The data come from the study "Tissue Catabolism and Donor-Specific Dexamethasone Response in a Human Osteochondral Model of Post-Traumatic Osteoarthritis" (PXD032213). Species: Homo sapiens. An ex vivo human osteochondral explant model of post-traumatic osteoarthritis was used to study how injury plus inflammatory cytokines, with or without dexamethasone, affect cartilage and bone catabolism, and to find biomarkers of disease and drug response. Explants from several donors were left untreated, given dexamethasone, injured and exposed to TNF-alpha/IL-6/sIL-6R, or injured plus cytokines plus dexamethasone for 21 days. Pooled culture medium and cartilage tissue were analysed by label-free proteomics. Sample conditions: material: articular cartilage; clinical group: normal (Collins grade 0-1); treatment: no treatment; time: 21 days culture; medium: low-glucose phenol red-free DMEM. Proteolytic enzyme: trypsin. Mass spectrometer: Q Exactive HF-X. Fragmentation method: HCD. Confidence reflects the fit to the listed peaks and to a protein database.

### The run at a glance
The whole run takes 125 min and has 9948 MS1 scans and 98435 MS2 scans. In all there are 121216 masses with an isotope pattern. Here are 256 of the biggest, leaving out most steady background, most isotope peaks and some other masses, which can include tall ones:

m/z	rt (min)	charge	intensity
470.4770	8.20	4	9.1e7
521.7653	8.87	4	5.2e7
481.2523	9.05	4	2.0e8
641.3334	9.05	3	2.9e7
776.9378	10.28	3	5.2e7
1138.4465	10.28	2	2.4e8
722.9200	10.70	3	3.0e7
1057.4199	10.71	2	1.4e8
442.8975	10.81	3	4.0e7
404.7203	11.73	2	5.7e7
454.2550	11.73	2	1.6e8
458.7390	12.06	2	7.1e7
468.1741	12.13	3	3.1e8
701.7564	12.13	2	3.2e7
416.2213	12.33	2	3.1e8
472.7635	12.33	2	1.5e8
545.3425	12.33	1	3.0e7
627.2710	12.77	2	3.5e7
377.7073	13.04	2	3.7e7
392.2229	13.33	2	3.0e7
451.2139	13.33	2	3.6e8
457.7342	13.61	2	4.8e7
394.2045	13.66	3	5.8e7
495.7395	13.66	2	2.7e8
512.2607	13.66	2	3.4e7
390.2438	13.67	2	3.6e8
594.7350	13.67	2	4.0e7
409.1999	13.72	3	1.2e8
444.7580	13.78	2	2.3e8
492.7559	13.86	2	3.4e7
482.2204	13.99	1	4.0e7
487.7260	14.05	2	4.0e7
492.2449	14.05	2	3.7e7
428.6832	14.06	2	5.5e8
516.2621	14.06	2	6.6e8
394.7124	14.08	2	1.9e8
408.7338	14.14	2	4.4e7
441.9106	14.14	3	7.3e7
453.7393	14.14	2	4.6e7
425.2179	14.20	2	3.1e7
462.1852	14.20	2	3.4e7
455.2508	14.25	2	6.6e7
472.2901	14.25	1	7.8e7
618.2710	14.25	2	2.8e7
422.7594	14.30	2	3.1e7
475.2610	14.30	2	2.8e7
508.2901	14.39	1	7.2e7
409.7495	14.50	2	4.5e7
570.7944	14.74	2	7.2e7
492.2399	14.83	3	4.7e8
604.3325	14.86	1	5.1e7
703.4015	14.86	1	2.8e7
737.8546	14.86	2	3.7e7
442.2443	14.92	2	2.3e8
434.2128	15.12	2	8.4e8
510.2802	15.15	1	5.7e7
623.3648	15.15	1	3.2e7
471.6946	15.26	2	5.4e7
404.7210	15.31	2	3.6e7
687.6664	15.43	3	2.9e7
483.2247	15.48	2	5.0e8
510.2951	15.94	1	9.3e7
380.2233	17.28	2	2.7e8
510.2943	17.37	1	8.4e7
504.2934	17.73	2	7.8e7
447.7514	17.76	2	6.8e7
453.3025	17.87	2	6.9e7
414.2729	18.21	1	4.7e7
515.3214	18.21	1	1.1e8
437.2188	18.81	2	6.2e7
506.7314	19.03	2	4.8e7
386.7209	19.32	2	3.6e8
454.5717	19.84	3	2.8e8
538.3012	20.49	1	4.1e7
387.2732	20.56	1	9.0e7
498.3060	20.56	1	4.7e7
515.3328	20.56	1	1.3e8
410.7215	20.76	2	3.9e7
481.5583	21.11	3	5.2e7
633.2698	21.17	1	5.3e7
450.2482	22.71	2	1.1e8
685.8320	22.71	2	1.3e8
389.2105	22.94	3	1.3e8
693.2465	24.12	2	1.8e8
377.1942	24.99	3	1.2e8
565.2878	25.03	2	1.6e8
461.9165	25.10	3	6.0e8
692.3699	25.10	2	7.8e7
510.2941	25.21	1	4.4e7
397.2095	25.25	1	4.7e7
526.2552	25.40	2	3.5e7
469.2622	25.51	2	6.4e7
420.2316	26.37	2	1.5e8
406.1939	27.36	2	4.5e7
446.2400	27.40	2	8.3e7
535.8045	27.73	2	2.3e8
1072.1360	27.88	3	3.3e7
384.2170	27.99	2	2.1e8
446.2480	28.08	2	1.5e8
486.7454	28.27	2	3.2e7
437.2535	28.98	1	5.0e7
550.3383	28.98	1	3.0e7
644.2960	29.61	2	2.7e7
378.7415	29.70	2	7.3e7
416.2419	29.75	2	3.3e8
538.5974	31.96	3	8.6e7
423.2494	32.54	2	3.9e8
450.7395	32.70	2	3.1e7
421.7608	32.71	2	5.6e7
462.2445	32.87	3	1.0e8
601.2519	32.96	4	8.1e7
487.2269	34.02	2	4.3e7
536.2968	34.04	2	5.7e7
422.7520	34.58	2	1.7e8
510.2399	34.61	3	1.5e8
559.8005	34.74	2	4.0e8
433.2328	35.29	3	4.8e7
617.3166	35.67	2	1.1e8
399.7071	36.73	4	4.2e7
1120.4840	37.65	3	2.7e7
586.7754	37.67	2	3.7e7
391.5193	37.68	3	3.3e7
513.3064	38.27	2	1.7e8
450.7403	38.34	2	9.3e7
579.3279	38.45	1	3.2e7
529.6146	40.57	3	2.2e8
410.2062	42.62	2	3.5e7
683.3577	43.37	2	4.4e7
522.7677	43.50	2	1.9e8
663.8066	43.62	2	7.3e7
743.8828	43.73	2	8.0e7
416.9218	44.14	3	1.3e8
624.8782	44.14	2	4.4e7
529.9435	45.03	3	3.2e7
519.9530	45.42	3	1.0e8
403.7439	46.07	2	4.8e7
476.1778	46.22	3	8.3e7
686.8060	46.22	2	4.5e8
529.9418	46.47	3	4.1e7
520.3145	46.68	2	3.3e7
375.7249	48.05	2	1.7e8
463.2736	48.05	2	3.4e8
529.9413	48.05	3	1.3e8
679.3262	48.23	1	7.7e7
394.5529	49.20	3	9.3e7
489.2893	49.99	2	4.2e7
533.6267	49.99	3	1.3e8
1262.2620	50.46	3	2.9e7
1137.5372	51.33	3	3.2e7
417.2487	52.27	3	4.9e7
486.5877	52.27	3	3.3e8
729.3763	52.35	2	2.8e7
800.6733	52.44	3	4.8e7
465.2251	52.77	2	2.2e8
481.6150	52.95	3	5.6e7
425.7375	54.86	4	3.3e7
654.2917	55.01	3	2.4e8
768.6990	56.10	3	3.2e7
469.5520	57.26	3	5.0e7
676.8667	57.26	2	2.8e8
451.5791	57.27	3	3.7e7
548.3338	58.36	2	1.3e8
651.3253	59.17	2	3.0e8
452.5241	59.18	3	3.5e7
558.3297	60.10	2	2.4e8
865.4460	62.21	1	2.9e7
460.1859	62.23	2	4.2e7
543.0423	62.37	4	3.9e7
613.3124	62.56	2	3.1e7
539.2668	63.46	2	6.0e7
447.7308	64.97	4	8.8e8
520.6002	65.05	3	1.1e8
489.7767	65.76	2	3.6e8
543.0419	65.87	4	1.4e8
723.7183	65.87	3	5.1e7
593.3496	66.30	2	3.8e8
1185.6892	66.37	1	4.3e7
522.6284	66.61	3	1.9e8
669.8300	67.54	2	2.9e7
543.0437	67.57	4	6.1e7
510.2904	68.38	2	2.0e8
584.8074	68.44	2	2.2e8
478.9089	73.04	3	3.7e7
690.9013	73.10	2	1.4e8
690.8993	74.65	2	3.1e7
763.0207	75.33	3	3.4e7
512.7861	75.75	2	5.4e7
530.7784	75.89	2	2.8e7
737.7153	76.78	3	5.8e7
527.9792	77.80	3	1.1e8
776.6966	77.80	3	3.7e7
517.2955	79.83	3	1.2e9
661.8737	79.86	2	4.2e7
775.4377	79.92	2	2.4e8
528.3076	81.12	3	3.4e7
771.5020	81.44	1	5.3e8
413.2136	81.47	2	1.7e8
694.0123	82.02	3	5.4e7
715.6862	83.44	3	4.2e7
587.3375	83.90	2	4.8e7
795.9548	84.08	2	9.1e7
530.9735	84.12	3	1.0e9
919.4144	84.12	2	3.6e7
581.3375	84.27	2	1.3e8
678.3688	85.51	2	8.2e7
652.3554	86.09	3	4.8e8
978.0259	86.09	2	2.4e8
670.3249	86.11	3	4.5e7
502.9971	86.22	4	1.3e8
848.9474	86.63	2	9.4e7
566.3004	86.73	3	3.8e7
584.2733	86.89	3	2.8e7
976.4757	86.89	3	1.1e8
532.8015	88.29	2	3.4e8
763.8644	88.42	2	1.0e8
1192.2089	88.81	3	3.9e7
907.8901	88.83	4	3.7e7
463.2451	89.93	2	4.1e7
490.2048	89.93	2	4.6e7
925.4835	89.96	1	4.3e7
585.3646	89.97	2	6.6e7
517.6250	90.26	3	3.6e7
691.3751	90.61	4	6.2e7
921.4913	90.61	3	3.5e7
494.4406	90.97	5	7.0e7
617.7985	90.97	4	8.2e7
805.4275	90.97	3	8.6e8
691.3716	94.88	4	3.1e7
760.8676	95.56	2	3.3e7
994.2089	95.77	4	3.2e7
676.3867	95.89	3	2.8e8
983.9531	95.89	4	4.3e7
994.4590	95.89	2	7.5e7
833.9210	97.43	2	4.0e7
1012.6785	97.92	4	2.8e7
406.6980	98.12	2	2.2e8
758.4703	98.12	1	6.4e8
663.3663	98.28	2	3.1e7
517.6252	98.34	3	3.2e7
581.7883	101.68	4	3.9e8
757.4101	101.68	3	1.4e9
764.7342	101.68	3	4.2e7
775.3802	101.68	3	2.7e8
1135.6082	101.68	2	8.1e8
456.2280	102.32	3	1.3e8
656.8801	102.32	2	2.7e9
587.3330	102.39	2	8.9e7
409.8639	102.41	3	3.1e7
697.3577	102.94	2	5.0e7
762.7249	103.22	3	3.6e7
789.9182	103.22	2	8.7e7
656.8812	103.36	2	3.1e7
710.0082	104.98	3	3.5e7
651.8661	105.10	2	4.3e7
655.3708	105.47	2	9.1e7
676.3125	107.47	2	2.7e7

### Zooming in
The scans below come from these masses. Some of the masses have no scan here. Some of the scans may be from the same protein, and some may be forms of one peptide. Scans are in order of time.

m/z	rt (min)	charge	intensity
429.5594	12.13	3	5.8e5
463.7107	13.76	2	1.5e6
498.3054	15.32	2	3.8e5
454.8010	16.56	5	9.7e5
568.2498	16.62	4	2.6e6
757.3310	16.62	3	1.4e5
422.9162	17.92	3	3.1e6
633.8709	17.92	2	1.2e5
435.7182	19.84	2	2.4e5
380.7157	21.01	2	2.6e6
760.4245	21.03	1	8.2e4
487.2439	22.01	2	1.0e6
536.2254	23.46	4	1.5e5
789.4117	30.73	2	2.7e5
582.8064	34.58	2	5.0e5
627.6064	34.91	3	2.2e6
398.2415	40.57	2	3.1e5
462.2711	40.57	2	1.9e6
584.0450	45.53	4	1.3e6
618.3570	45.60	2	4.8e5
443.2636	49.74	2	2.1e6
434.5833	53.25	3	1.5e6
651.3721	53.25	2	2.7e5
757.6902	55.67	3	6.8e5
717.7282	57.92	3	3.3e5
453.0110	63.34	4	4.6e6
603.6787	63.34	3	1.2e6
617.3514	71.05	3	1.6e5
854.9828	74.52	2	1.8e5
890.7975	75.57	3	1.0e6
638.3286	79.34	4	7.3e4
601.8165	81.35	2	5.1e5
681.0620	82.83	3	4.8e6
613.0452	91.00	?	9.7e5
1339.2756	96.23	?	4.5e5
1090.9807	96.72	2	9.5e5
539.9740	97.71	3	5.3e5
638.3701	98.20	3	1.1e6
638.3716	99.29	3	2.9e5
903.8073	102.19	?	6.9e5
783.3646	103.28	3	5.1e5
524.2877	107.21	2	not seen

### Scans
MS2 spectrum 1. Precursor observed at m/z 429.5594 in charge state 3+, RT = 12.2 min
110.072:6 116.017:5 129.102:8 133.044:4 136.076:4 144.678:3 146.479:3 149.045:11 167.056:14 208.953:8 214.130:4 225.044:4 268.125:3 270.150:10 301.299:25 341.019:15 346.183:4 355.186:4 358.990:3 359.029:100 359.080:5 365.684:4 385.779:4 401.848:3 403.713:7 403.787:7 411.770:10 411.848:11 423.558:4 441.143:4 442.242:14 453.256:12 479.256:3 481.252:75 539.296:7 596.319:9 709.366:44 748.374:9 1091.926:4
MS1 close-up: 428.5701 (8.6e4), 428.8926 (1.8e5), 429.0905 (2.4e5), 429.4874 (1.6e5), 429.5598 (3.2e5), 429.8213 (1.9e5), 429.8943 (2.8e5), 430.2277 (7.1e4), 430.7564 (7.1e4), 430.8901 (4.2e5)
Likeliest peptide: RGPP(+15.99)GPP(+15.99)GPP(+15.99)GPR (0.65); something unlisted (0.35)
Protein: Collagen alpha-1(IX) chain (COL9A1, P20849) (or a close relative), if the peptide is right
Labelled peaks: 481.25 -> b5; 709.37 -> y7; 442.24 -> y4; 453.26 -> a5; 270.15 -> y5^2; 748.37 -> b8; 596.32 -> y6; 403.71 -> y8^2; 539.30 -> y5; 423.56 -> precursor-H2O^3; 355.19 -> y7^2; 214.13 -> b2; 346.18 -> b7^2; 365.68 -> b8-H2O^2

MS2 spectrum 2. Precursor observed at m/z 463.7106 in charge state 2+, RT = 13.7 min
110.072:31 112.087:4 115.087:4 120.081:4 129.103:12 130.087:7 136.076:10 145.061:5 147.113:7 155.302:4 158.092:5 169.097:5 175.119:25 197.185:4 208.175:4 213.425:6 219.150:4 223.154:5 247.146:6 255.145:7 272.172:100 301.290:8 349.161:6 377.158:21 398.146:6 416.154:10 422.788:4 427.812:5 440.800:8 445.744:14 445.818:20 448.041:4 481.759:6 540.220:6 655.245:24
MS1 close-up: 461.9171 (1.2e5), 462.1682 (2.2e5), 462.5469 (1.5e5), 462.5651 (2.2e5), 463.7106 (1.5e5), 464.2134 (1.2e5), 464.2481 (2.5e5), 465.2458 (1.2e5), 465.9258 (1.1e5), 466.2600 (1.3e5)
Likeliest peptide: Q(-17.03)QHYDPR (0.25); QQ(-17.03)HYDPR (0.25); something unlisted (0.50)
Positional isomers that this scan does not fully resolve.
Protein: Collagen alpha-1(X) chain (COL10A1, Q03692), if the peptide is right
Labelled peaks (top candidate): 272.17 -> y2; 110.07 -> imm H; 175.12 -> y1; 655.25 -> b5; 377.16 -> b3; 136.08 -> imm Y; 416.15 -> internal HYD; 255.15 -> y2-NH3; 349.16 -> a3; 540.22 -> b4; 158.09 -> y1-NH3; 112.09 -> imm R-NH3

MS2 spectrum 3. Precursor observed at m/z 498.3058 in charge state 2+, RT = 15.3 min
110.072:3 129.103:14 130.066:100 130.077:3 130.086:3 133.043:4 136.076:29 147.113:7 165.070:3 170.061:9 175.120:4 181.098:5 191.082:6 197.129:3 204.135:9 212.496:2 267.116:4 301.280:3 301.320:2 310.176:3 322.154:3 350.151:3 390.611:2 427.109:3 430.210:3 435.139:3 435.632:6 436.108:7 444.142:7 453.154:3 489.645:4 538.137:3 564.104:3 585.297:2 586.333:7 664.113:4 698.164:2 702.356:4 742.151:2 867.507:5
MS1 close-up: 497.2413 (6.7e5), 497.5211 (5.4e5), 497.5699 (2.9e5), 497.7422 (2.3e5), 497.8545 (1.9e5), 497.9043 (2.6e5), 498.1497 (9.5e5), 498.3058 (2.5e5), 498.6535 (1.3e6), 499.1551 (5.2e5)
Likeliest peptide: KPLAPGSIGR (0.60); something unlisted (0.40)
Protein: Collagen alpha-3(IX) chain (COL9A3, Q14050), if the peptide is right
Labelled peaks: 586.33 -> y6; 867.51 -> y9; 175.12 -> y1

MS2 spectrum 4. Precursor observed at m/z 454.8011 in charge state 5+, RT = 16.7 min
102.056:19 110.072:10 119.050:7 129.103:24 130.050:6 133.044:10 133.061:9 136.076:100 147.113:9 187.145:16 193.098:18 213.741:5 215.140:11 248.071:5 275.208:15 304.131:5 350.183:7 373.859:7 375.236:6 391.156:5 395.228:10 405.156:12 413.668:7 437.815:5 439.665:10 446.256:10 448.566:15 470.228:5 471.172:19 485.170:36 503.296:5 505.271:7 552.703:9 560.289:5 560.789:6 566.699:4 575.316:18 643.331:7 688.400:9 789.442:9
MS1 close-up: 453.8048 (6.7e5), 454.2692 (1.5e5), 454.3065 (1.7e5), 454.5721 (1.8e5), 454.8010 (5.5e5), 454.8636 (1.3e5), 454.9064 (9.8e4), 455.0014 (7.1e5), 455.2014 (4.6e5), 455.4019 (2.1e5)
Likeliest peptide: TGSHHC(+57.02)EC(+57.02)YEGYTLNADKK (0.99)
Protein: Matrilin-3 (MATN3, O15232)
Labelled peaks: 136.08 -> imm Y; 485.17 -> b8^2; 129.10 -> y1-H2O; 102.06 -> imm E; 575.32 -> y5; 187.15 -> internal TL-CO; 275.21 -> y2; 405.16 -> b7^2; 215.14 -> internal TL; 133.04 -> imm C(cam); 110.07 -> imm H; 395.23 -> y7^2; 147.11 -> y1; 688.40 -> y6; 789.44 -> y7; 505.27 -> y9^2; 560.79 -> y10-H2O^2; 566.70 -> b9^2

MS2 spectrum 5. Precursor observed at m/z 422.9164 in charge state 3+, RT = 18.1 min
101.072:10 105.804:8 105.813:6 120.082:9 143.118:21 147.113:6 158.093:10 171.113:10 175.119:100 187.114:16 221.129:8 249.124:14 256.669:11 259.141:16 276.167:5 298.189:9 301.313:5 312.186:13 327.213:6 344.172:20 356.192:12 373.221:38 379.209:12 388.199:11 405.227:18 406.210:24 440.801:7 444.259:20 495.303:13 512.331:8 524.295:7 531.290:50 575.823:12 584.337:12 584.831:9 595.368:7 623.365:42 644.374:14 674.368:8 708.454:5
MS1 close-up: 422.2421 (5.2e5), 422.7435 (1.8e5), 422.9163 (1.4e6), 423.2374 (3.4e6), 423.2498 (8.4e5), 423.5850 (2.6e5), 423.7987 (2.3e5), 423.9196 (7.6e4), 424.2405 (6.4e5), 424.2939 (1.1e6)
Likeliest peptide: VARPAQLSAPTR (0.99)
Protein: Collagen alpha-2(XI) chain (COL11A2, P13942)
Labelled peaks: 175.12 -> y1; 531.29 -> y5; 623.37 -> b6; 373.22 -> y3; 143.12 -> a2; 444.26 -> y4; 187.11 -> y3^2; 259.14 -> y2-NH3; 644.37 -> y6; 312.19 -> b6^2; 495.30 -> b5; 575.82 -> y11-NH3^2; 356.19 -> y3-NH3; 584.34 -> y11^2; 158.09 -> y1-NH3; 171.11 -> b2; 101.07 -> imm Q; 595.37 -> a6; 327.21 -> b3; 276.17 -> y2

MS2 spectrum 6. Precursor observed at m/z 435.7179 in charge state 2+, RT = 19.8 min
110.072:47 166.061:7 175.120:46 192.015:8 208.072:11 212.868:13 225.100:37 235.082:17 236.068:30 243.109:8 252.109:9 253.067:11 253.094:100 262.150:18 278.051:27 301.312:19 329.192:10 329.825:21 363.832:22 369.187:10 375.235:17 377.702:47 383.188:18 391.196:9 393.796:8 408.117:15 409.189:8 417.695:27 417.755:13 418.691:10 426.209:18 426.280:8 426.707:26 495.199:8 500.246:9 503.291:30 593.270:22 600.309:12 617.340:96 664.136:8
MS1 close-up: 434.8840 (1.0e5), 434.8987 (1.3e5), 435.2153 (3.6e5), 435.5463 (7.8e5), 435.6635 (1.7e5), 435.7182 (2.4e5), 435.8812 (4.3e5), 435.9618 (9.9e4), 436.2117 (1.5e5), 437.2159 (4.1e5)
Likeliest peptide: HDNSAIGR selected as M+1 (0.35); something unlisted (0.65)
Protein: Rho guanine nucleotide exchange factor 12 (ARHGEF12, Q9NZN5), if the peptide is right
Labelled peaks: 253.09 -> b2; 617.34 -> y6; 110.07 -> imm H; 175.12 -> y1; 225.10 -> a2; 503.29 -> y5; 426.71 -> precursor-NH3^2; 426.21 -> precursor-H2O^2; 235.08 -> b2-H2O; 600.31 -> y6-NH3

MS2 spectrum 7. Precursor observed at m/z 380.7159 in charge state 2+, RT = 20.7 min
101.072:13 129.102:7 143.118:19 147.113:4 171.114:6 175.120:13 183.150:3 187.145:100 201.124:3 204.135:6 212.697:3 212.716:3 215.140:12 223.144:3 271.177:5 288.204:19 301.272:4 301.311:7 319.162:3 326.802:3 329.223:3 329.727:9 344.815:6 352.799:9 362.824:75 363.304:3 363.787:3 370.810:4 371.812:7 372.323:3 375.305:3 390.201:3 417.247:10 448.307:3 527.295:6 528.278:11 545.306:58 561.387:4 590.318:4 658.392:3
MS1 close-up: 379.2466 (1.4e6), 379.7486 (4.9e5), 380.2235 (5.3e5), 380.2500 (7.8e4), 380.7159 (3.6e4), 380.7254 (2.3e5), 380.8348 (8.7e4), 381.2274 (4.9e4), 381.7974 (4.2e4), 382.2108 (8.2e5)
Likeliest peptide: GLSLADGK (0.90)
Protein: Collagen alpha-2(XI) chain (COL11A2, P13942)
Labelled peaks: 143.12 -> a2; 129.10 -> y1-H2O; 171.11 -> b2; 204.14 -> y2; 590.32 -> y6; 147.11 -> y1; 390.20 -> y4; 319.16 -> y3

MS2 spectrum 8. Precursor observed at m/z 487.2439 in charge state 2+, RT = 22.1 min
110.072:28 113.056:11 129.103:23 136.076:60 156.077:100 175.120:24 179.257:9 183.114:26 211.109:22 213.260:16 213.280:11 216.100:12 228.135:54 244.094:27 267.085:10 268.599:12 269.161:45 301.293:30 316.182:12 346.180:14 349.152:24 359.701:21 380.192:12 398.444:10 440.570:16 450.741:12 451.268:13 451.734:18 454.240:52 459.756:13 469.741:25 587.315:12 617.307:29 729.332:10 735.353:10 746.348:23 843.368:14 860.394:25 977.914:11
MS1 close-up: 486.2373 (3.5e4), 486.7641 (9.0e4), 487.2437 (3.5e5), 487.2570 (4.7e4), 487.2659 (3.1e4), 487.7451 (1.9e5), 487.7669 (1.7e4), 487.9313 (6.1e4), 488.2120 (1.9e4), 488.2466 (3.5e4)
Likeliest peptide: INEYGQIH (0.99)
Protein: Matrilin-3 (MATN3, O15232)
Labelled peaks: 156.08 -> y1; 136.08 -> imm Y; 228.14 -> b2; 454.24 -> y4; 269.16 -> y2; 617.31 -> y5; 110.07 -> imm H; 244.09 -> internal NE; 860.39 -> y7; 349.15 -> internal YGQ; 746.35 -> y6; 211.11 -> b2-NH3; 843.37 -> y7-NH3; 216.10 -> internal NE-CO; 380.19 -> y3-NH3

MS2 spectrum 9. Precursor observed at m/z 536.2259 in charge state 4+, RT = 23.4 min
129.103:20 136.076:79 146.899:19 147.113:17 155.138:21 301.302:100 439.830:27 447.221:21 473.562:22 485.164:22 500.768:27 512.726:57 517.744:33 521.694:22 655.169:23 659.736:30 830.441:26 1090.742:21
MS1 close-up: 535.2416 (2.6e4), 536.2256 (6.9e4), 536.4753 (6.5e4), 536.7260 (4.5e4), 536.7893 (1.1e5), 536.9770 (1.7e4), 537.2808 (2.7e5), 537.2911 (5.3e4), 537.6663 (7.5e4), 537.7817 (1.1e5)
Compared with scan 4, the neutral mass is about 128.09 Da lighter. Recurring here: that scan's b8^2 and y1. Moved by the same mass: that scan's y5 to 447.22 (y4 here).
Likeliest peptide: TGSHHC(+57.02)EC(+57.02)YEGYTLNADK (0.60); something unlisted (0.40)
Protein: Matrilin-3 (MATN3, O15232), if the peptide is right
Labelled peaks: 136.08 -> imm Y; 659.74 -> b11^2; 485.16 -> b8^2; 447.22 -> y4; 129.10 -> y1-H2O; 147.11 -> y1

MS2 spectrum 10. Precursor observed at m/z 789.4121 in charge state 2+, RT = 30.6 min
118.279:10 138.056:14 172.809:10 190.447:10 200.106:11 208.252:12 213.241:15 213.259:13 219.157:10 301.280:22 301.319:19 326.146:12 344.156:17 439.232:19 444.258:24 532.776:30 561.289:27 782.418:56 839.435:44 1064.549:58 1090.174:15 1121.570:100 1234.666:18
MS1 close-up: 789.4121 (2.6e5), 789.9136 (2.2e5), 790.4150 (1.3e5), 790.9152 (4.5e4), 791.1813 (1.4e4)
Likeliest peptide: GSAGALGPQGPP(+15.99)GAP(+15.99)GVR (0.35); something unlisted (0.65)
Protein: Collagen alpha-3(IX) chain (COL9A3, Q14050), if the peptide is right
Labelled peaks: 1121.57 -> y12; 1064.55 -> y11; 782.42 -> y8; 839.44 -> y9; 532.78 -> y11^2; 561.29 -> y12^2; 444.26 -> y4; 439.23 -> b6-H2O; 1234.67 -> y13; 344.16 -> b5; 326.15 -> b5-H2O

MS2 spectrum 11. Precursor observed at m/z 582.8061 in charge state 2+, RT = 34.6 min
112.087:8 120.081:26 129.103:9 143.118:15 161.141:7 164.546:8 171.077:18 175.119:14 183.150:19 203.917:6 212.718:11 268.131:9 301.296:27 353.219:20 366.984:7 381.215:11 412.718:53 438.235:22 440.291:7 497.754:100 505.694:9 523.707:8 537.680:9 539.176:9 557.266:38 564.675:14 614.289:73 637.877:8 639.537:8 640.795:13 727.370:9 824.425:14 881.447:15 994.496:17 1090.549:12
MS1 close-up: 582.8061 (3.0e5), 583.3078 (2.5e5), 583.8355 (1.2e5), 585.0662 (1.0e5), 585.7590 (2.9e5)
Likeliest peptide: GLP(+15.99)GPLGPP(+15.99)GDR (0.70); something unlisted (0.30)
Protein: Collagen alpha-3(IX) chain (COL9A3, Q14050), if the peptide is right
Labelled peaks: 497.75 -> y10^2; 614.29 -> y6; 412.72 -> y8^2; 557.27 -> y5; 438.24 -> b5; 171.08 -> internal P(+15.99)G; 994.50 -> y10; 881.45 -> y9; 143.12 -> a2; 175.12 -> y1; 824.43 -> y8; 1090.55 -> y11-NH3; 381.22 -> internal LP(+15.99)GP; 727.37 -> y7; 268.13 -> internal P(+15.99)GP; 112.09 -> imm R-NH3

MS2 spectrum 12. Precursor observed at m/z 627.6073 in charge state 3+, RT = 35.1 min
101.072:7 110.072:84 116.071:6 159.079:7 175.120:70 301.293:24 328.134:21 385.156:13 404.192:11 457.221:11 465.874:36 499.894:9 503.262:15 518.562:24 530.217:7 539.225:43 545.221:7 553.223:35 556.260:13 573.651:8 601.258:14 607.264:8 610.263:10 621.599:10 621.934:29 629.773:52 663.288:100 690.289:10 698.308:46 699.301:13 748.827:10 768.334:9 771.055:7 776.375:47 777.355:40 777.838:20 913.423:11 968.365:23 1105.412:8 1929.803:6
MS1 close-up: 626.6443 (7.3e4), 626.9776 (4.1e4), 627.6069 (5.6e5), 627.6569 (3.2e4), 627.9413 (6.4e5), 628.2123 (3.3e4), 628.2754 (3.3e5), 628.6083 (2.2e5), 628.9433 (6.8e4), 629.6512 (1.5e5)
Likeliest peptide: C(+39.99)ALGTHGC(+57.02)QHIC(+57.02)VNDR (0.70); something unlisted (0.30)
Protein: Matrilin-3 (MATN3, O15232), if the peptide is right
Labelled peaks: 663.29 -> y5; 110.07 -> imm H; 175.12 -> y1; 629.77 -> y10^2; 776.38 -> y6; 698.31 -> y11^2; 553.22 -> b10^2; 621.93 -> precursor-NH3^3; 518.56 -> y13^3; 968.37 -> b9; 328.13 -> b3; 503.26 -> y4; 601.26 -> y9^2; 556.26 -> y14^3; 385.16 -> b4; 913.42 -> y7; 457.22 -> y7^2; 404.19 -> y3; 621.60 -> precursor-H2O^3; 748.83 -> y12^2; 768.33 -> y13-H2O^2; 1105.41 -> b10; 101.07 -> imm Q; 159.08 -> internal GT

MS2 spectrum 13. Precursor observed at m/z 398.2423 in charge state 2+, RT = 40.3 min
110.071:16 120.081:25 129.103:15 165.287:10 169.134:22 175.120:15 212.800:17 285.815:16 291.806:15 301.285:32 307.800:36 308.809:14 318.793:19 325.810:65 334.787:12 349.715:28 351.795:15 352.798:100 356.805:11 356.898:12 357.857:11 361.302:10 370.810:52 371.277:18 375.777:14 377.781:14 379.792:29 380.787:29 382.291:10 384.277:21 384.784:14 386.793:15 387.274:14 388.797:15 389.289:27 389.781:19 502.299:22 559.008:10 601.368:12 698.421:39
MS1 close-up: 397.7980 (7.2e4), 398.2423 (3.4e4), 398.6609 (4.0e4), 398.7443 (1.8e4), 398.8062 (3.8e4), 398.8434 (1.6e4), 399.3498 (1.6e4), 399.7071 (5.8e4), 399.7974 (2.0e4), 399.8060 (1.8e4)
Likeliest peptide: PPVDVLR (0.90)
Protein: Collagen alpha-2(XI) chain (COL11A2, P13942)
Labelled peaks: 698.42 -> y6; 349.72 -> y6^2; 502.30 -> y4; 175.12 -> y1; 387.27 -> y3; 601.37 -> y5

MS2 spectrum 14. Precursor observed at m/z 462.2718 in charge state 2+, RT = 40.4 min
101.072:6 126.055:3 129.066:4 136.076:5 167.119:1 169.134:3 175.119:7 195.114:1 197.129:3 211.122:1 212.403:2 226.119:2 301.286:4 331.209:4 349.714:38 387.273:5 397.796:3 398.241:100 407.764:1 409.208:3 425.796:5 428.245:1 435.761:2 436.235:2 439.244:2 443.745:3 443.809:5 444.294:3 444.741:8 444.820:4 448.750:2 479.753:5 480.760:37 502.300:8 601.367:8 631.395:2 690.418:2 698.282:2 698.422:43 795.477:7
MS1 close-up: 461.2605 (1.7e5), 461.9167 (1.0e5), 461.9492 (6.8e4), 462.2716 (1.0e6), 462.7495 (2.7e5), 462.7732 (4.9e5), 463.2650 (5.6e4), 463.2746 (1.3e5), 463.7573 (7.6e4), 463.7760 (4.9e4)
Relative to scan 13, the neutral mass is about 128.06 Da heavier. The two peak together, so the shorter may have broken off the longer in the ion source. Recurring here: that scan's y1, y3, y4, y5, y6 and y6^2.
Likeliest peptide: GAPPVDVLR (0.99)
Protein: Collagen alpha-2(XI) chain (COL11A2, P13942)
Labelled peaks: 398.24 -> y7^2; 698.42 -> y6; 349.71 -> y6^2; 502.30 -> y4; 601.37 -> y5; 795.48 -> y7; 175.12 -> y1; 101.07 -> a2; 387.27 -> y3; 129.07 -> b2; 197.13 -> internal PV; 169.13 -> internal PV-CO; 409.21 -> internal PPVD; 226.12 -> b3; 195.11 -> internal PP; 167.12 -> internal PP-CO

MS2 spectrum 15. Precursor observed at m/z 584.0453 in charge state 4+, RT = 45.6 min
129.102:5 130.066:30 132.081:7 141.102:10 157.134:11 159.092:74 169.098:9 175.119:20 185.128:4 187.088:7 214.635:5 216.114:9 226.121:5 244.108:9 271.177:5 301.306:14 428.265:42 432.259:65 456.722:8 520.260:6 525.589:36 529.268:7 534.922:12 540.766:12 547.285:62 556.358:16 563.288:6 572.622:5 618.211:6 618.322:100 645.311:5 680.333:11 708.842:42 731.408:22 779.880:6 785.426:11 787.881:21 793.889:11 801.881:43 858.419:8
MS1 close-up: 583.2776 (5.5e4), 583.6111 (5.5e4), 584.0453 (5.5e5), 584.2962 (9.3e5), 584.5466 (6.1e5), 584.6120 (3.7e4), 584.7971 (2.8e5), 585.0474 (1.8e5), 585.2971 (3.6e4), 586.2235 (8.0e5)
Likeliest peptide: LSEDLYHRC(+57.02)LQ(+0.98)SVLEGLGSR (0.60); something unlisted (0.40)
Protein: Chondroitin sulfate synthase 2 (CHPF, Q8IZ52), if the peptide is right
Labelled peaks: 618.32 -> y6; 432.26 -> y4; 801.88 -> b13^2; 708.84 -> b11^2; 731.41 -> y7; 175.12 -> y1; 534.92 -> b13^3; 858.42 -> b14^2; 572.62 -> b14^3

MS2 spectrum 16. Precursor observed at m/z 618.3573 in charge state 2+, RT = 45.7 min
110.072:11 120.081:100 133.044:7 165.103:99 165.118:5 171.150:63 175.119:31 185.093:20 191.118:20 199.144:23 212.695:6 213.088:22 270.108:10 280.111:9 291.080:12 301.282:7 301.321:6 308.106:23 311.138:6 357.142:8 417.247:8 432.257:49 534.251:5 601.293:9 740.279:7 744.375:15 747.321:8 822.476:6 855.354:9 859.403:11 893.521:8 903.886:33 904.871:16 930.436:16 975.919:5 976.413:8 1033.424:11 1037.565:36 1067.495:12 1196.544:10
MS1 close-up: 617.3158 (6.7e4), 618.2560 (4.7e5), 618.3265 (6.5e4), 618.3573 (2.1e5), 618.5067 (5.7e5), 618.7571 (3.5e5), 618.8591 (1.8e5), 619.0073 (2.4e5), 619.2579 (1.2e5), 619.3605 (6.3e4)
Likeliest peptide: VVGSATLQVAYK (0.90)
Protein: Collagen alpha-1(IX) chain (COL9A1, P20849)
Labelled peaks: 171.15 -> a2; 1037.57 -> y10; 199.14 -> b2; 893.52 -> y8; 822.48 -> y7

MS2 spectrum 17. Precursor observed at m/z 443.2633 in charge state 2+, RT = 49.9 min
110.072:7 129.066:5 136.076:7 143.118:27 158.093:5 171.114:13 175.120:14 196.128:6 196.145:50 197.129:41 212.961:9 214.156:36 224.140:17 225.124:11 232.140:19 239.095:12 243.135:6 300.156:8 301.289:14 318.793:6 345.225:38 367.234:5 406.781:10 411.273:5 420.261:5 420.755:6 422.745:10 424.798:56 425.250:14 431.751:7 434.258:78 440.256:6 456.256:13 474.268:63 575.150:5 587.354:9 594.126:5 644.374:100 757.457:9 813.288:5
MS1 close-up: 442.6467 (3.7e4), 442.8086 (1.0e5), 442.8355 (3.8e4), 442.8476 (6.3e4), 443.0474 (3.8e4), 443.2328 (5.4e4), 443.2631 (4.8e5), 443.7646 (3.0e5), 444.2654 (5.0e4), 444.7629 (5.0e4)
Likeliest peptide: QLGLELGR (0.85); QIGLELGR (0.15)
I/L variants: identical fragment masses.
Protein: Collagen alpha-2(XI) chain (COL11A2, P13942) (or a close relative)
Labelled peaks (top candidate): 644.37 -> y6; 434.26 -> precursor-H2O^2; 474.27 -> y4; 345.23 -> y3; 214.16 -> a2; 143.12 -> internal LG-CO; 232.14 -> y2; 224.14 -> b2-H2O; 175.12 -> y1; 456.26 -> y4-H2O; 171.11 -> internal LG; 225.12 -> b2-NH3; 757.46 -> y7; 587.35 -> y5; 300.16 -> internal GLE; 243.14 -> internal LE; 158.09 -> y1-NH3

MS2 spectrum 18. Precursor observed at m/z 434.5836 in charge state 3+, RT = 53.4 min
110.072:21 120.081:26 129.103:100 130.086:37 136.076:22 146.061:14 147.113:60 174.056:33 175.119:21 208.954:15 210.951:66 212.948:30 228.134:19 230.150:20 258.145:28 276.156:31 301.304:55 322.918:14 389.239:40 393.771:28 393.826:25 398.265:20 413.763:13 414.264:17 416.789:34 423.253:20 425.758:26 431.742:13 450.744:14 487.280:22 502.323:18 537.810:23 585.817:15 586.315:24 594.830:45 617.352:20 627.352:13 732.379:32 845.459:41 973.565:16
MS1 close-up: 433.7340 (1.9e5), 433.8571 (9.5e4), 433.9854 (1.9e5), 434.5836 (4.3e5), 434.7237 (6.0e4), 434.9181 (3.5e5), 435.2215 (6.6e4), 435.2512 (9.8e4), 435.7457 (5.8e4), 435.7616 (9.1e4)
Likeliest peptide: LNTKLDDILEK (0.99)
Protein: Matrilin-3 (MATN3, O15232)
Labelled peaks: 129.10 -> y1-H2O; 147.11 -> y1; 594.83 -> y10^2; 845.46 -> y7; 389.24 -> y3; 130.09 -> y1-NH3; 732.38 -> y6; 276.16 -> y2; 258.15 -> y2-H2O; 586.32 -> y10-NH3^2; 537.81 -> y9^2; 487.28 -> y8^2; 617.35 -> y5; 230.15 -> internal TK; 228.13 -> b2; 502.32 -> y4; 973.57 -> y8; 585.82 -> y10-H2O^2

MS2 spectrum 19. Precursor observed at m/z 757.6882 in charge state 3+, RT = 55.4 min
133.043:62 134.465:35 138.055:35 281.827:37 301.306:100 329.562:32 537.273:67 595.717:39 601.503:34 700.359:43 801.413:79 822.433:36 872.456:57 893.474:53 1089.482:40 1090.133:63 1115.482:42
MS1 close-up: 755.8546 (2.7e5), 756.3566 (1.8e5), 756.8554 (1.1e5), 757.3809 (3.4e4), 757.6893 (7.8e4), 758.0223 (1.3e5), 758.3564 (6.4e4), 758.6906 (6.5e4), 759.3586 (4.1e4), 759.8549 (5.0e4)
Likeliest peptide: RLVSTEDAC(+57.02)GC(+57.02)EATLAFQDK (0.90)
Protein: Matrilin-3 (MATN3, O15232)
Labelled peaks: 801.41 -> b7; 537.27 -> y4; 133.04 -> imm C(cam); 872.46 -> b8; 893.47 -> y8; 1089.48 -> b10; 822.43 -> y7

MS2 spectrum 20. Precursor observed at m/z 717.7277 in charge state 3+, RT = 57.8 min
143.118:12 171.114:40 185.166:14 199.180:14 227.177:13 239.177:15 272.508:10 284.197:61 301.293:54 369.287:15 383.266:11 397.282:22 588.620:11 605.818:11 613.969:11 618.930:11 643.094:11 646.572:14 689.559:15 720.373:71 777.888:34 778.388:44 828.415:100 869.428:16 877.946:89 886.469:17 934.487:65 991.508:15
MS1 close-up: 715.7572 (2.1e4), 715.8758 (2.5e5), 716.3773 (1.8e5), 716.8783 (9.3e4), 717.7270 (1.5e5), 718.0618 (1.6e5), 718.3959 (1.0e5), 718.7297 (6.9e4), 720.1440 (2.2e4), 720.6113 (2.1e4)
Likeliest peptide: VAIIVTDGRPQDQVNEVAAR (0.90)
Protein: Matrilin-3 (MATN3, O15232)
Labelled peaks: 828.42 -> y15^2; 877.95 -> y16^2; 720.37 -> y13^2; 934.49 -> y17^2; 284.20 -> b3; 778.39 -> y14^2 M+1; 171.11 -> b2; 777.89 -> y14^2; 397.28 -> b4; 886.47 -> y8; 869.43 -> y16-NH3^2; 369.29 -> a4; 199.18 -> internal II-CO; 227.18 -> internal II; 143.12 -> a2

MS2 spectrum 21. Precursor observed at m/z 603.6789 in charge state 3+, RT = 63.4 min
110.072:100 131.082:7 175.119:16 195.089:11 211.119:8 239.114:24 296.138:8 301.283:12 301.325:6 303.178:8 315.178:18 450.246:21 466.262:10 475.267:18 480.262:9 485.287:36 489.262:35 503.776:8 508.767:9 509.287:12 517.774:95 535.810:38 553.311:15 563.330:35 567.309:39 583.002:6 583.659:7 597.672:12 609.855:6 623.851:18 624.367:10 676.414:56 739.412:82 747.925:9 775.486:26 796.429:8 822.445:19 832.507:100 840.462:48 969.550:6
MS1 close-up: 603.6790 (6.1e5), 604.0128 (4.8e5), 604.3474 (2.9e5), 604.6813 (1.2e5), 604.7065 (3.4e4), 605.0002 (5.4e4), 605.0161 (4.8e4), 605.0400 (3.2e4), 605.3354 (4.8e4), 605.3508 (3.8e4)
Likeliest peptide: SARPVLDTHGVIIFGAR (0.99)
Protein: Collagen alpha-2(XI) chain (COL11A2, P13942)
Labelled peaks: 110.07 -> imm H; 832.51 -> y8; 517.77 -> b10^2; 739.41 -> b7; 676.41 -> y6; 840.46 -> b8; 567.31 -> b11^2; 535.81 -> y10^2; 485.29 -> y9^2; 563.33 -> y5; 489.26 -> b9^2; 775.49 -> y7; 239.11 -> internal TH; 450.25 -> y4; 822.45 -> b8-H2O; 623.85 -> b12^2; 315.18 -> b3; 175.12 -> y1; 597.67 -> precursor-H2O^3; 195.09 -> internal HG; 508.77 -> b10-H2O^2; 747.93 -> y14^2; 480.26 -> b9-H2O^2; 211.12 -> internal TH-CO; 296.14 -> internal THG; 303.18 -> y3; 131.08 -> a2

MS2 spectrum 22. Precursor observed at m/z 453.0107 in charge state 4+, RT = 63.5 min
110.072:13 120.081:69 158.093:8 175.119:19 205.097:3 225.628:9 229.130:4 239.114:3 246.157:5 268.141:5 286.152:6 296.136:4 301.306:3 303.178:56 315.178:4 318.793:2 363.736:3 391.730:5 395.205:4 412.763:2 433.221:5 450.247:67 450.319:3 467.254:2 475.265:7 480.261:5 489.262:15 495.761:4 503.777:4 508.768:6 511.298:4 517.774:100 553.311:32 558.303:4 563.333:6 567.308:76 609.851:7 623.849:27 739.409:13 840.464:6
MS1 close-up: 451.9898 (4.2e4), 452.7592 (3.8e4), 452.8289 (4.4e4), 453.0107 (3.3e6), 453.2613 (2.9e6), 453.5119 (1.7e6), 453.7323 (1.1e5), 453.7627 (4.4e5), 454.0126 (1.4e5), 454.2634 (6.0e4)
The same neutral mass as scan 21, at another charge and at about the same time. Shared peaks include scan 21's b9^2, b10^2, b11^2, b12^2, y1, y3, y4 and y5.
Likeliest peptide: SARPVLDTHGVIIFGAR (0.99)
Protein: Collagen alpha-2(XI) chain (COL11A2, P13942)
Labelled peaks: 517.77 -> b10^2; 567.31 -> b11^2; 120.08 -> imm F; 450.25 -> y4; 303.18 -> y3; 623.85 -> b12^2; 175.12 -> y1; 489.26 -> b9^2; 739.41 -> b7; 110.07 -> imm H; 225.63 -> y4^2; 158.09 -> b3^2; 508.77 -> b10-H2O^2; 840.46 -> b8; 286.15 -> y3-NH3; 563.33 -> y5; 246.16 -> y2; 480.26 -> b9-H2O^2; 433.22 -> y4-NH3; 315.18 -> b3; 296.14 -> internal THG; 511.30 -> b5; 395.21 -> b4-NH3; 558.30 -> b11-H2O^2; 229.13 -> y2-NH3; 239.11 -> internal TH; 205.10 -> internal FG

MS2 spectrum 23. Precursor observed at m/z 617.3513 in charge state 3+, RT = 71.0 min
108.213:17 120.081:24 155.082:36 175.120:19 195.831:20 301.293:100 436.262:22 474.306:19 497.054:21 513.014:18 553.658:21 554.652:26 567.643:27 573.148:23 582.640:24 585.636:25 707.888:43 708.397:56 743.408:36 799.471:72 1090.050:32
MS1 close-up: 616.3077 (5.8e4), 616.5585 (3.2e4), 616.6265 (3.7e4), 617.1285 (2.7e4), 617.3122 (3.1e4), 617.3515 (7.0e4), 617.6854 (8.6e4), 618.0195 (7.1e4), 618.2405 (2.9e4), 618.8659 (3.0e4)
Likeliest peptide: PGPLAPGPHQVPLDLVSR (0.90)
Protein: Interleukin-17B (IL17B, Q9UHF5)
Labelled peaks: 799.47 -> y7; 707.89 -> y13^2; 155.08 -> b2; 743.41 -> y14^2; 436.26 -> b5; 175.12 -> y1; 474.31 -> y4

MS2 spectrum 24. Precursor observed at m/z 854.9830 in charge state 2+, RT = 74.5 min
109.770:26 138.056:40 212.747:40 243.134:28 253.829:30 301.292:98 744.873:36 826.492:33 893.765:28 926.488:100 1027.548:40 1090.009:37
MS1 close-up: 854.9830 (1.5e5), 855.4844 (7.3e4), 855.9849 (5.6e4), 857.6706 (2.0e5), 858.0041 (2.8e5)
Likeliest peptide: LEVQVLTPGGEGPATIK (0.60); something unlisted (0.40)
Protein: Anosmin-1 (ANOS1, P23352), if the peptide is right
Labelled peaks: 926.49 -> y10; 1027.55 -> y11; 243.13 -> b2

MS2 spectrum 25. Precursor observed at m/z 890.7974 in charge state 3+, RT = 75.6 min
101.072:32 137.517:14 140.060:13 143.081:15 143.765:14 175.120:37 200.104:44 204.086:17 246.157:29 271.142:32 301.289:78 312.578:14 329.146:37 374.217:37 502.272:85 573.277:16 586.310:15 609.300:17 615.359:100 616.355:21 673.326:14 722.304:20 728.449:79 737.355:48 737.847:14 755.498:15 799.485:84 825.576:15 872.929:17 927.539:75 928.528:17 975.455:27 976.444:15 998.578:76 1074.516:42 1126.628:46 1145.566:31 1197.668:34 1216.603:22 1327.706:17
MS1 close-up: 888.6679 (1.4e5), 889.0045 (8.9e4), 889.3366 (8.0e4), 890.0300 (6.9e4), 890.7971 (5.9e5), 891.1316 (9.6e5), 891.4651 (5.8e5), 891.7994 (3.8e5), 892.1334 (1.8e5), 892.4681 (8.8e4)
Likeliest peptide: FGSGGGDKGP(+15.99)VVAAQEAQAQAILQQAR (0.60); something unlisted (0.40)
Protein: Collagen alpha-2(XI) chain (COL11A2, P13942), if the peptide is right
Labelled peaks: 615.36 -> y5; 502.27 -> y4; 799.49 -> y7; 728.45 -> y6; 998.58 -> y9; 927.54 -> y8; 737.36 -> b16^2; 1126.63 -> y10; 200.10 -> internal AQ; 1074.52 -> b12; 374.22 -> y3; 175.12 -> y1; 329.15 -> internal AQE; 1197.67 -> y11; 101.07 -> imm Q; 271.14 -> internal AAQ; 1145.57 -> b13; 246.16 -> y2; 975.46 -> b11; 1216.60 -> b14; 573.28 -> b13^2; 143.08 -> internal AA

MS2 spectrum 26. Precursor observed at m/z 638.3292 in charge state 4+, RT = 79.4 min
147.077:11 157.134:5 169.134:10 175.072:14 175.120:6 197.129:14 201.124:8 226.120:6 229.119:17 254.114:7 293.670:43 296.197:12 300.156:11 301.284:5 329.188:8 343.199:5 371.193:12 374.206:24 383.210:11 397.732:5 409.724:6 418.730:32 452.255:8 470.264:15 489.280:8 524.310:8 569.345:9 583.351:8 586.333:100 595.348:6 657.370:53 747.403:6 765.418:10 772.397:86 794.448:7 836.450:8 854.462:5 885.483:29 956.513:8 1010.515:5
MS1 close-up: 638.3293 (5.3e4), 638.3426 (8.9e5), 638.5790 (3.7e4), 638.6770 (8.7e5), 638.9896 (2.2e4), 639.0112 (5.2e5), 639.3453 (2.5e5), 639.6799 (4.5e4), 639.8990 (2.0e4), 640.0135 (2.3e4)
Likeliest peptide: unidentified

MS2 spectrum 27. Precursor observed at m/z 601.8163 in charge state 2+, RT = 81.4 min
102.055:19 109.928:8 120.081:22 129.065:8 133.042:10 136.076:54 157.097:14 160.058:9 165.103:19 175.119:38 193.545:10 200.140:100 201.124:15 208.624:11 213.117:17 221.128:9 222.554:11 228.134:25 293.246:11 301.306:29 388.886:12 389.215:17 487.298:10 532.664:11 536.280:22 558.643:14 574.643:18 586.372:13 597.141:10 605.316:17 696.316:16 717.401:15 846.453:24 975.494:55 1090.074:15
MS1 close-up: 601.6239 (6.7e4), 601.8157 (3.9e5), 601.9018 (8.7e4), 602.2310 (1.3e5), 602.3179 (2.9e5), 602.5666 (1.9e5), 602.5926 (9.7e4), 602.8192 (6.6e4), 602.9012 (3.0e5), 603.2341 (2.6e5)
Likeliest peptide: NIEEMVAQLR (0.99)
Protein: Interleukin-17B (IL17B, Q9UHF5)
Labelled peaks: 200.14 -> a2; 975.49 -> y8; 175.12 -> y1; 228.13 -> b2; 846.45 -> y7; 536.28 -> y9-NH3^2; 102.06 -> imm E; 717.40 -> y6; 586.37 -> y5; 487.30 -> y4

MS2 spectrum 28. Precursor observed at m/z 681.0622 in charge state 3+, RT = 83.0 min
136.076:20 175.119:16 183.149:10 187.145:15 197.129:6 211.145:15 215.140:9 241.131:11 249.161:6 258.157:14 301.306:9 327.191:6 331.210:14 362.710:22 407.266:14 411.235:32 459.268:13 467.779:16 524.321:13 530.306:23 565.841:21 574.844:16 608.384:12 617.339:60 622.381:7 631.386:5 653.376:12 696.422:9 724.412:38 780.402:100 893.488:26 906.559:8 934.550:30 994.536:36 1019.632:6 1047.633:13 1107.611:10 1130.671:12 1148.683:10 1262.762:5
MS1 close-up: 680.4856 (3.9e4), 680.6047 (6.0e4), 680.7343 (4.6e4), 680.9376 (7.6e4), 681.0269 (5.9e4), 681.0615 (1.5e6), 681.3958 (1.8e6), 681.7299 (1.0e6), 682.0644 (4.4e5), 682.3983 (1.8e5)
Likeliest peptide: TRPGLQAPLLTLYSAQGVR (0.99)
Protein: Collagen alpha-2(XI) chain (COL11A2, P13942)
Labelled peaks: 780.40 -> y7; 617.34 -> y6; 724.41 -> b7; 994.54 -> y9; 411.24 -> b8^2; 934.55 -> b9; 893.49 -> y8; 530.31 -> y5; 362.71 -> b7^2; 565.84 -> b11-H2O^2; 136.08 -> imm Y; 175.12 -> y1; 467.78 -> b9^2; 574.84 -> b11^2; 211.15 -> internal PL; 187.15 -> internal LT-CO; 258.16 -> b2; 331.21 -> y3; 524.32 -> b10^2; 459.27 -> y4; 1047.63 -> b10; 1130.67 -> b11-H2O; 653.38 -> b6; 241.13 -> b2-NH3; 183.15 -> internal PL-CO; 1148.68 -> b11; 1107.61 -> y10; 696.42 -> a7; 215.14 -> internal LT; 906.56 -> a9; 622.38 -> b12-H2O^2; 327.19 -> b6^2; 197.13 -> internal LT-H2O; 631.39 -> b12^2

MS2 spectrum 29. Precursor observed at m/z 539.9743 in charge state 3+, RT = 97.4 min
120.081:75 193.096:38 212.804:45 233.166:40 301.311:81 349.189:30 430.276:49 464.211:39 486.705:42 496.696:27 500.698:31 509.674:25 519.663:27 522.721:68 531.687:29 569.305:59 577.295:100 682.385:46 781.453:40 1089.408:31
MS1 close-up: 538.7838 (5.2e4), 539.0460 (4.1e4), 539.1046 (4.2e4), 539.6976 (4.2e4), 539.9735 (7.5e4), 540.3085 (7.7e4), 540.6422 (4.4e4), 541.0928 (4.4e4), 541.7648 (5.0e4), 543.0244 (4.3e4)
Likeliest peptide: SRPLDLVFIIDSSR (0.90)
Protein: Matrilin-3 (MATN3, O15232)
Labelled peaks: 577.30 -> y5; 120.08 -> imm F; 569.31 -> b5; 682.39 -> b6; 781.45 -> b7; 464.21 -> y4; 349.19 -> y3

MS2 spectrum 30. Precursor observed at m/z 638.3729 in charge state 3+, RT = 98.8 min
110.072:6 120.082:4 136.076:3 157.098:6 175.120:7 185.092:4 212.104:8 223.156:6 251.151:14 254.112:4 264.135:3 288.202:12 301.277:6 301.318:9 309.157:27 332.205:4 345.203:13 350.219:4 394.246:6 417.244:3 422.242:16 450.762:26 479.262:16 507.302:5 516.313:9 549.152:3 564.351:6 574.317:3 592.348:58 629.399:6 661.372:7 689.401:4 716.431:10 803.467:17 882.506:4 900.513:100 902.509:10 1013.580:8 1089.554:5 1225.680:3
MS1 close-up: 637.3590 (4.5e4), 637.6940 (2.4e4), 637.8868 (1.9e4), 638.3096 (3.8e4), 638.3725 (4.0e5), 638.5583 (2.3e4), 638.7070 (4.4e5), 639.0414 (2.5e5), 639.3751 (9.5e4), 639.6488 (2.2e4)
Likeliest peptide: LAGTIGRSTRELVGDVLR (0.60); something unlisted (0.40)
Protein: Protein naked cuticle homolog 1 (NKD1, Q969G9), if the peptide is right
Labelled peaks: 900.51 -> y8; 450.76 -> y8^2; 288.20 -> y2; 1013.58 -> b10; 175.12 -> y1; 507.30 -> b10^2; 882.51 -> y8-H2O

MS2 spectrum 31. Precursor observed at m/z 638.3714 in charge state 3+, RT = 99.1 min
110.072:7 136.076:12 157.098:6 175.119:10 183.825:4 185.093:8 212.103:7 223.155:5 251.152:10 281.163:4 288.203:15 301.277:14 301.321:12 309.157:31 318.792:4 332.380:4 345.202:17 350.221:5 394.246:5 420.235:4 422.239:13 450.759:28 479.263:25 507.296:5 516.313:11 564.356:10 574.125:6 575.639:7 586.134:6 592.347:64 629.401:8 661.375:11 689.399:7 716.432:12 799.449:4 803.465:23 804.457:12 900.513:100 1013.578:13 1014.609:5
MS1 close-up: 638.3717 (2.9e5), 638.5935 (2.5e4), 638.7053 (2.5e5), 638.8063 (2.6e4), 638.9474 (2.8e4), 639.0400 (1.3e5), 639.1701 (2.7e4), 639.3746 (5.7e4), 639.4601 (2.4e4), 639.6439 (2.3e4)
Likeliest peptide: LAGTIGRSTRELVGDVLR (0.60); something unlisted (0.40)
Protein: Protein naked cuticle homolog 1 (NKD1, Q969G9), if the peptide is right
Labelled peaks: 900.51 -> y8; 450.76 -> y8^2; 288.20 -> y2; 1013.58 -> b10; 175.12 -> y1; 507.30 -> b10^2; 420.24 -> b9-H2O^2

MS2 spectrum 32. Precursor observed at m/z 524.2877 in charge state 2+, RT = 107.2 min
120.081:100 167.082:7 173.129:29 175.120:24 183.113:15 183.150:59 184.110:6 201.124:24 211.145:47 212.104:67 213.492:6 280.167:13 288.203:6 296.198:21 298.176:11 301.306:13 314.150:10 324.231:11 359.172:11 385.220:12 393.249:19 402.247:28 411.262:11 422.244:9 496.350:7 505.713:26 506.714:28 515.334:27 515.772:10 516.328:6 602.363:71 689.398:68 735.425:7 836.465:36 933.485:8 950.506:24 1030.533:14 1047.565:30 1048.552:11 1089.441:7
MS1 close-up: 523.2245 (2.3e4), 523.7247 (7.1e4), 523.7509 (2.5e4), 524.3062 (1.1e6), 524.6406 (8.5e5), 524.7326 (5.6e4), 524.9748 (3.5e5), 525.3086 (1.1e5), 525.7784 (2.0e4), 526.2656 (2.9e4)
Likeliest peptide: PNFSSLNLR (0.99)
Protein: Vimentin (VIM, P08670)
Labelled peaks: 120.08 -> imm F; 602.36 -> y5; 689.40 -> y6; 212.10 -> b2; 836.47 -> y7; 1047.57 -> precursor; 173.13 -> internal SL-CO; 402.25 -> y3; 515.33 -> y4; 201.12 -> internal SL; 175.12 -> y1; 950.51 -> y8; 183.11 -> internal SL-H2O; 385.22 -> y3-NH3; 359.17 -> b3; 515.77 -> precursor-NH3^2; 933.49 -> y8-NH3; 288.20 -> y2; 184.11 -> a2

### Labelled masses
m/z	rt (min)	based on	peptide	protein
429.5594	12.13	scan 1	RGPP(+15.99)GPP(+15.99)GPP(+15.99)GPR (uncertain)	COL9A1 (or a close relative), if the peptide is right
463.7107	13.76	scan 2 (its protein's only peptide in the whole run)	Q(-17.03)QHYDPR (only a guess)	COL10A1, if the peptide is right (rests on one peptide)
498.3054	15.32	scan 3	KPLAPGSIGR (uncertain)	COL9A3, if the peptide is right
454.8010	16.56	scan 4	TGSHHC(+57.02)EC(+57.02)YEGYTLNADKK	MATN3
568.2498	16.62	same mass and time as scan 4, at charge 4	TGSHHC(+57.02)EC(+57.02)YEGYTLNADKK	MATN3
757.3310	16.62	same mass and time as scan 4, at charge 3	TGSHHC(+57.02)EC(+57.02)YEGYTLNADKK	MATN3
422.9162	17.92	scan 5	VARPAQLSAPTR	COL11A2
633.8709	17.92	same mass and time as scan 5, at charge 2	VARPAQLSAPTR	COL11A2
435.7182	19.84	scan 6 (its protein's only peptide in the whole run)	HDNSAIGR selected as M+1 (only a guess)	ARHGEF12, if the peptide is right (rests on one peptide)
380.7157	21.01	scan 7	GLSLADGK	COL11A2
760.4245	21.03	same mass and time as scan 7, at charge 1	GLSLADGK	COL11A2
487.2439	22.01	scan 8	INEYGQIH	MATN3
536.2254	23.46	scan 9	TGSHHC(+57.02)EC(+57.02)YEGYTLNADK (uncertain)	MATN3, if the peptide is right
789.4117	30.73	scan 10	GSAGALGPQGPP(+15.99)GAP(+15.99)GVR (only a guess)	COL9A3, if the peptide is right
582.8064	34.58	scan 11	GLP(+15.99)GPLGPP(+15.99)GDR (uncertain)	COL9A3, if the peptide is right
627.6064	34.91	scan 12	C(+39.99)ALGTHGC(+57.02)QHIC(+57.02)VNDR (uncertain)	MATN3, if the peptide is right
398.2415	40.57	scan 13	PPVDVLR	COL11A2
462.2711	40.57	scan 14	GAPPVDVLR	COL11A2
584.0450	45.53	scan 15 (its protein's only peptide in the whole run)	LSEDLYHRC(+57.02)LQ(+0.98)SVLEGLGSR (uncertain)	CHPF, if the peptide is right (rests on one peptide)
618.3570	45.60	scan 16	VVGSATLQVAYK	COL9A1
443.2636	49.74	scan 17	QLGLELGR	COL11A2 (or a close relative)
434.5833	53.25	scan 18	LNTKLDDILEK	MATN3
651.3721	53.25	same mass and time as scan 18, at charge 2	LNTKLDDILEK	MATN3
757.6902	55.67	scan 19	RLVSTEDAC(+57.02)GC(+57.02)EATLAFQDK	MATN3
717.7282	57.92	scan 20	VAIIVTDGRPQDQVNEVAAR	MATN3
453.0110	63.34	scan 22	SARPVLDTHGVIIFGAR	COL11A2
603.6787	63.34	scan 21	SARPVLDTHGVIIFGAR	COL11A2
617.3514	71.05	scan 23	PGPLAPGPHQVPLDLVSR	IL17B
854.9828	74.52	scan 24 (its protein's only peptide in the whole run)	LEVQVLTPGGEGPATIK (uncertain)	ANOS1, if the peptide is right (rests on one peptide)
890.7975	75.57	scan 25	FGSGGGDKGP(+15.99)VVAAQEAQAQAILQQAR (uncertain)	COL11A2, if the peptide is right
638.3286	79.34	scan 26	unassigned	-
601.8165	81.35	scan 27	NIEEMVAQLR	IL17B
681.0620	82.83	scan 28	TRPGLQAPLLTLYSAQGVR	COL11A2
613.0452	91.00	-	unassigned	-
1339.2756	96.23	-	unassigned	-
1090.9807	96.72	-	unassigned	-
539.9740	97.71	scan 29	SRPLDLVFIIDSSR	MATN3
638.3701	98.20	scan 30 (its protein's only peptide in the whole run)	LAGTIGRSTRELVGDVLR (uncertain)	NKD1, if the peptide is right (rests on one peptide)
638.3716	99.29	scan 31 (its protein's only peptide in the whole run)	LAGTIGRSTRELVGDVLR (uncertain)	NKD1, if the peptide is right (rests on one peptide)
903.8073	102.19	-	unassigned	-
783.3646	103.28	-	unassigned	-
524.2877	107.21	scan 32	PNFSSLNLR	VIM

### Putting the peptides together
- Scans 4, 8, 18, 19, 20 and 29: 6 peptides of Matrilin-3 (MATN3, O15232). These scans cover residues 79-92, 190-209, 368-386, 438-457, 465-475 and 478-485 of its 486 residues. Scans 9 and 12 may belong here too.
- Scans 5, 7, 13, 14, 17, 21, 22 and 28: 7 peptides of Collagen alpha-2(XI) chain (COL11A2, P13942). These scans cover residues 28-36, 62-73, 92-118, 141-148 and 178-194 of its 1736 residues. 1 of the peptides could also come from a close relative. Scan 25 may belong here too.
- Scans 23 and 27: 2 peptides of Interleukin-17B (IL17B, Q9UHF5). These scans cover residues 35-52 and 65-74 of its 180 residues.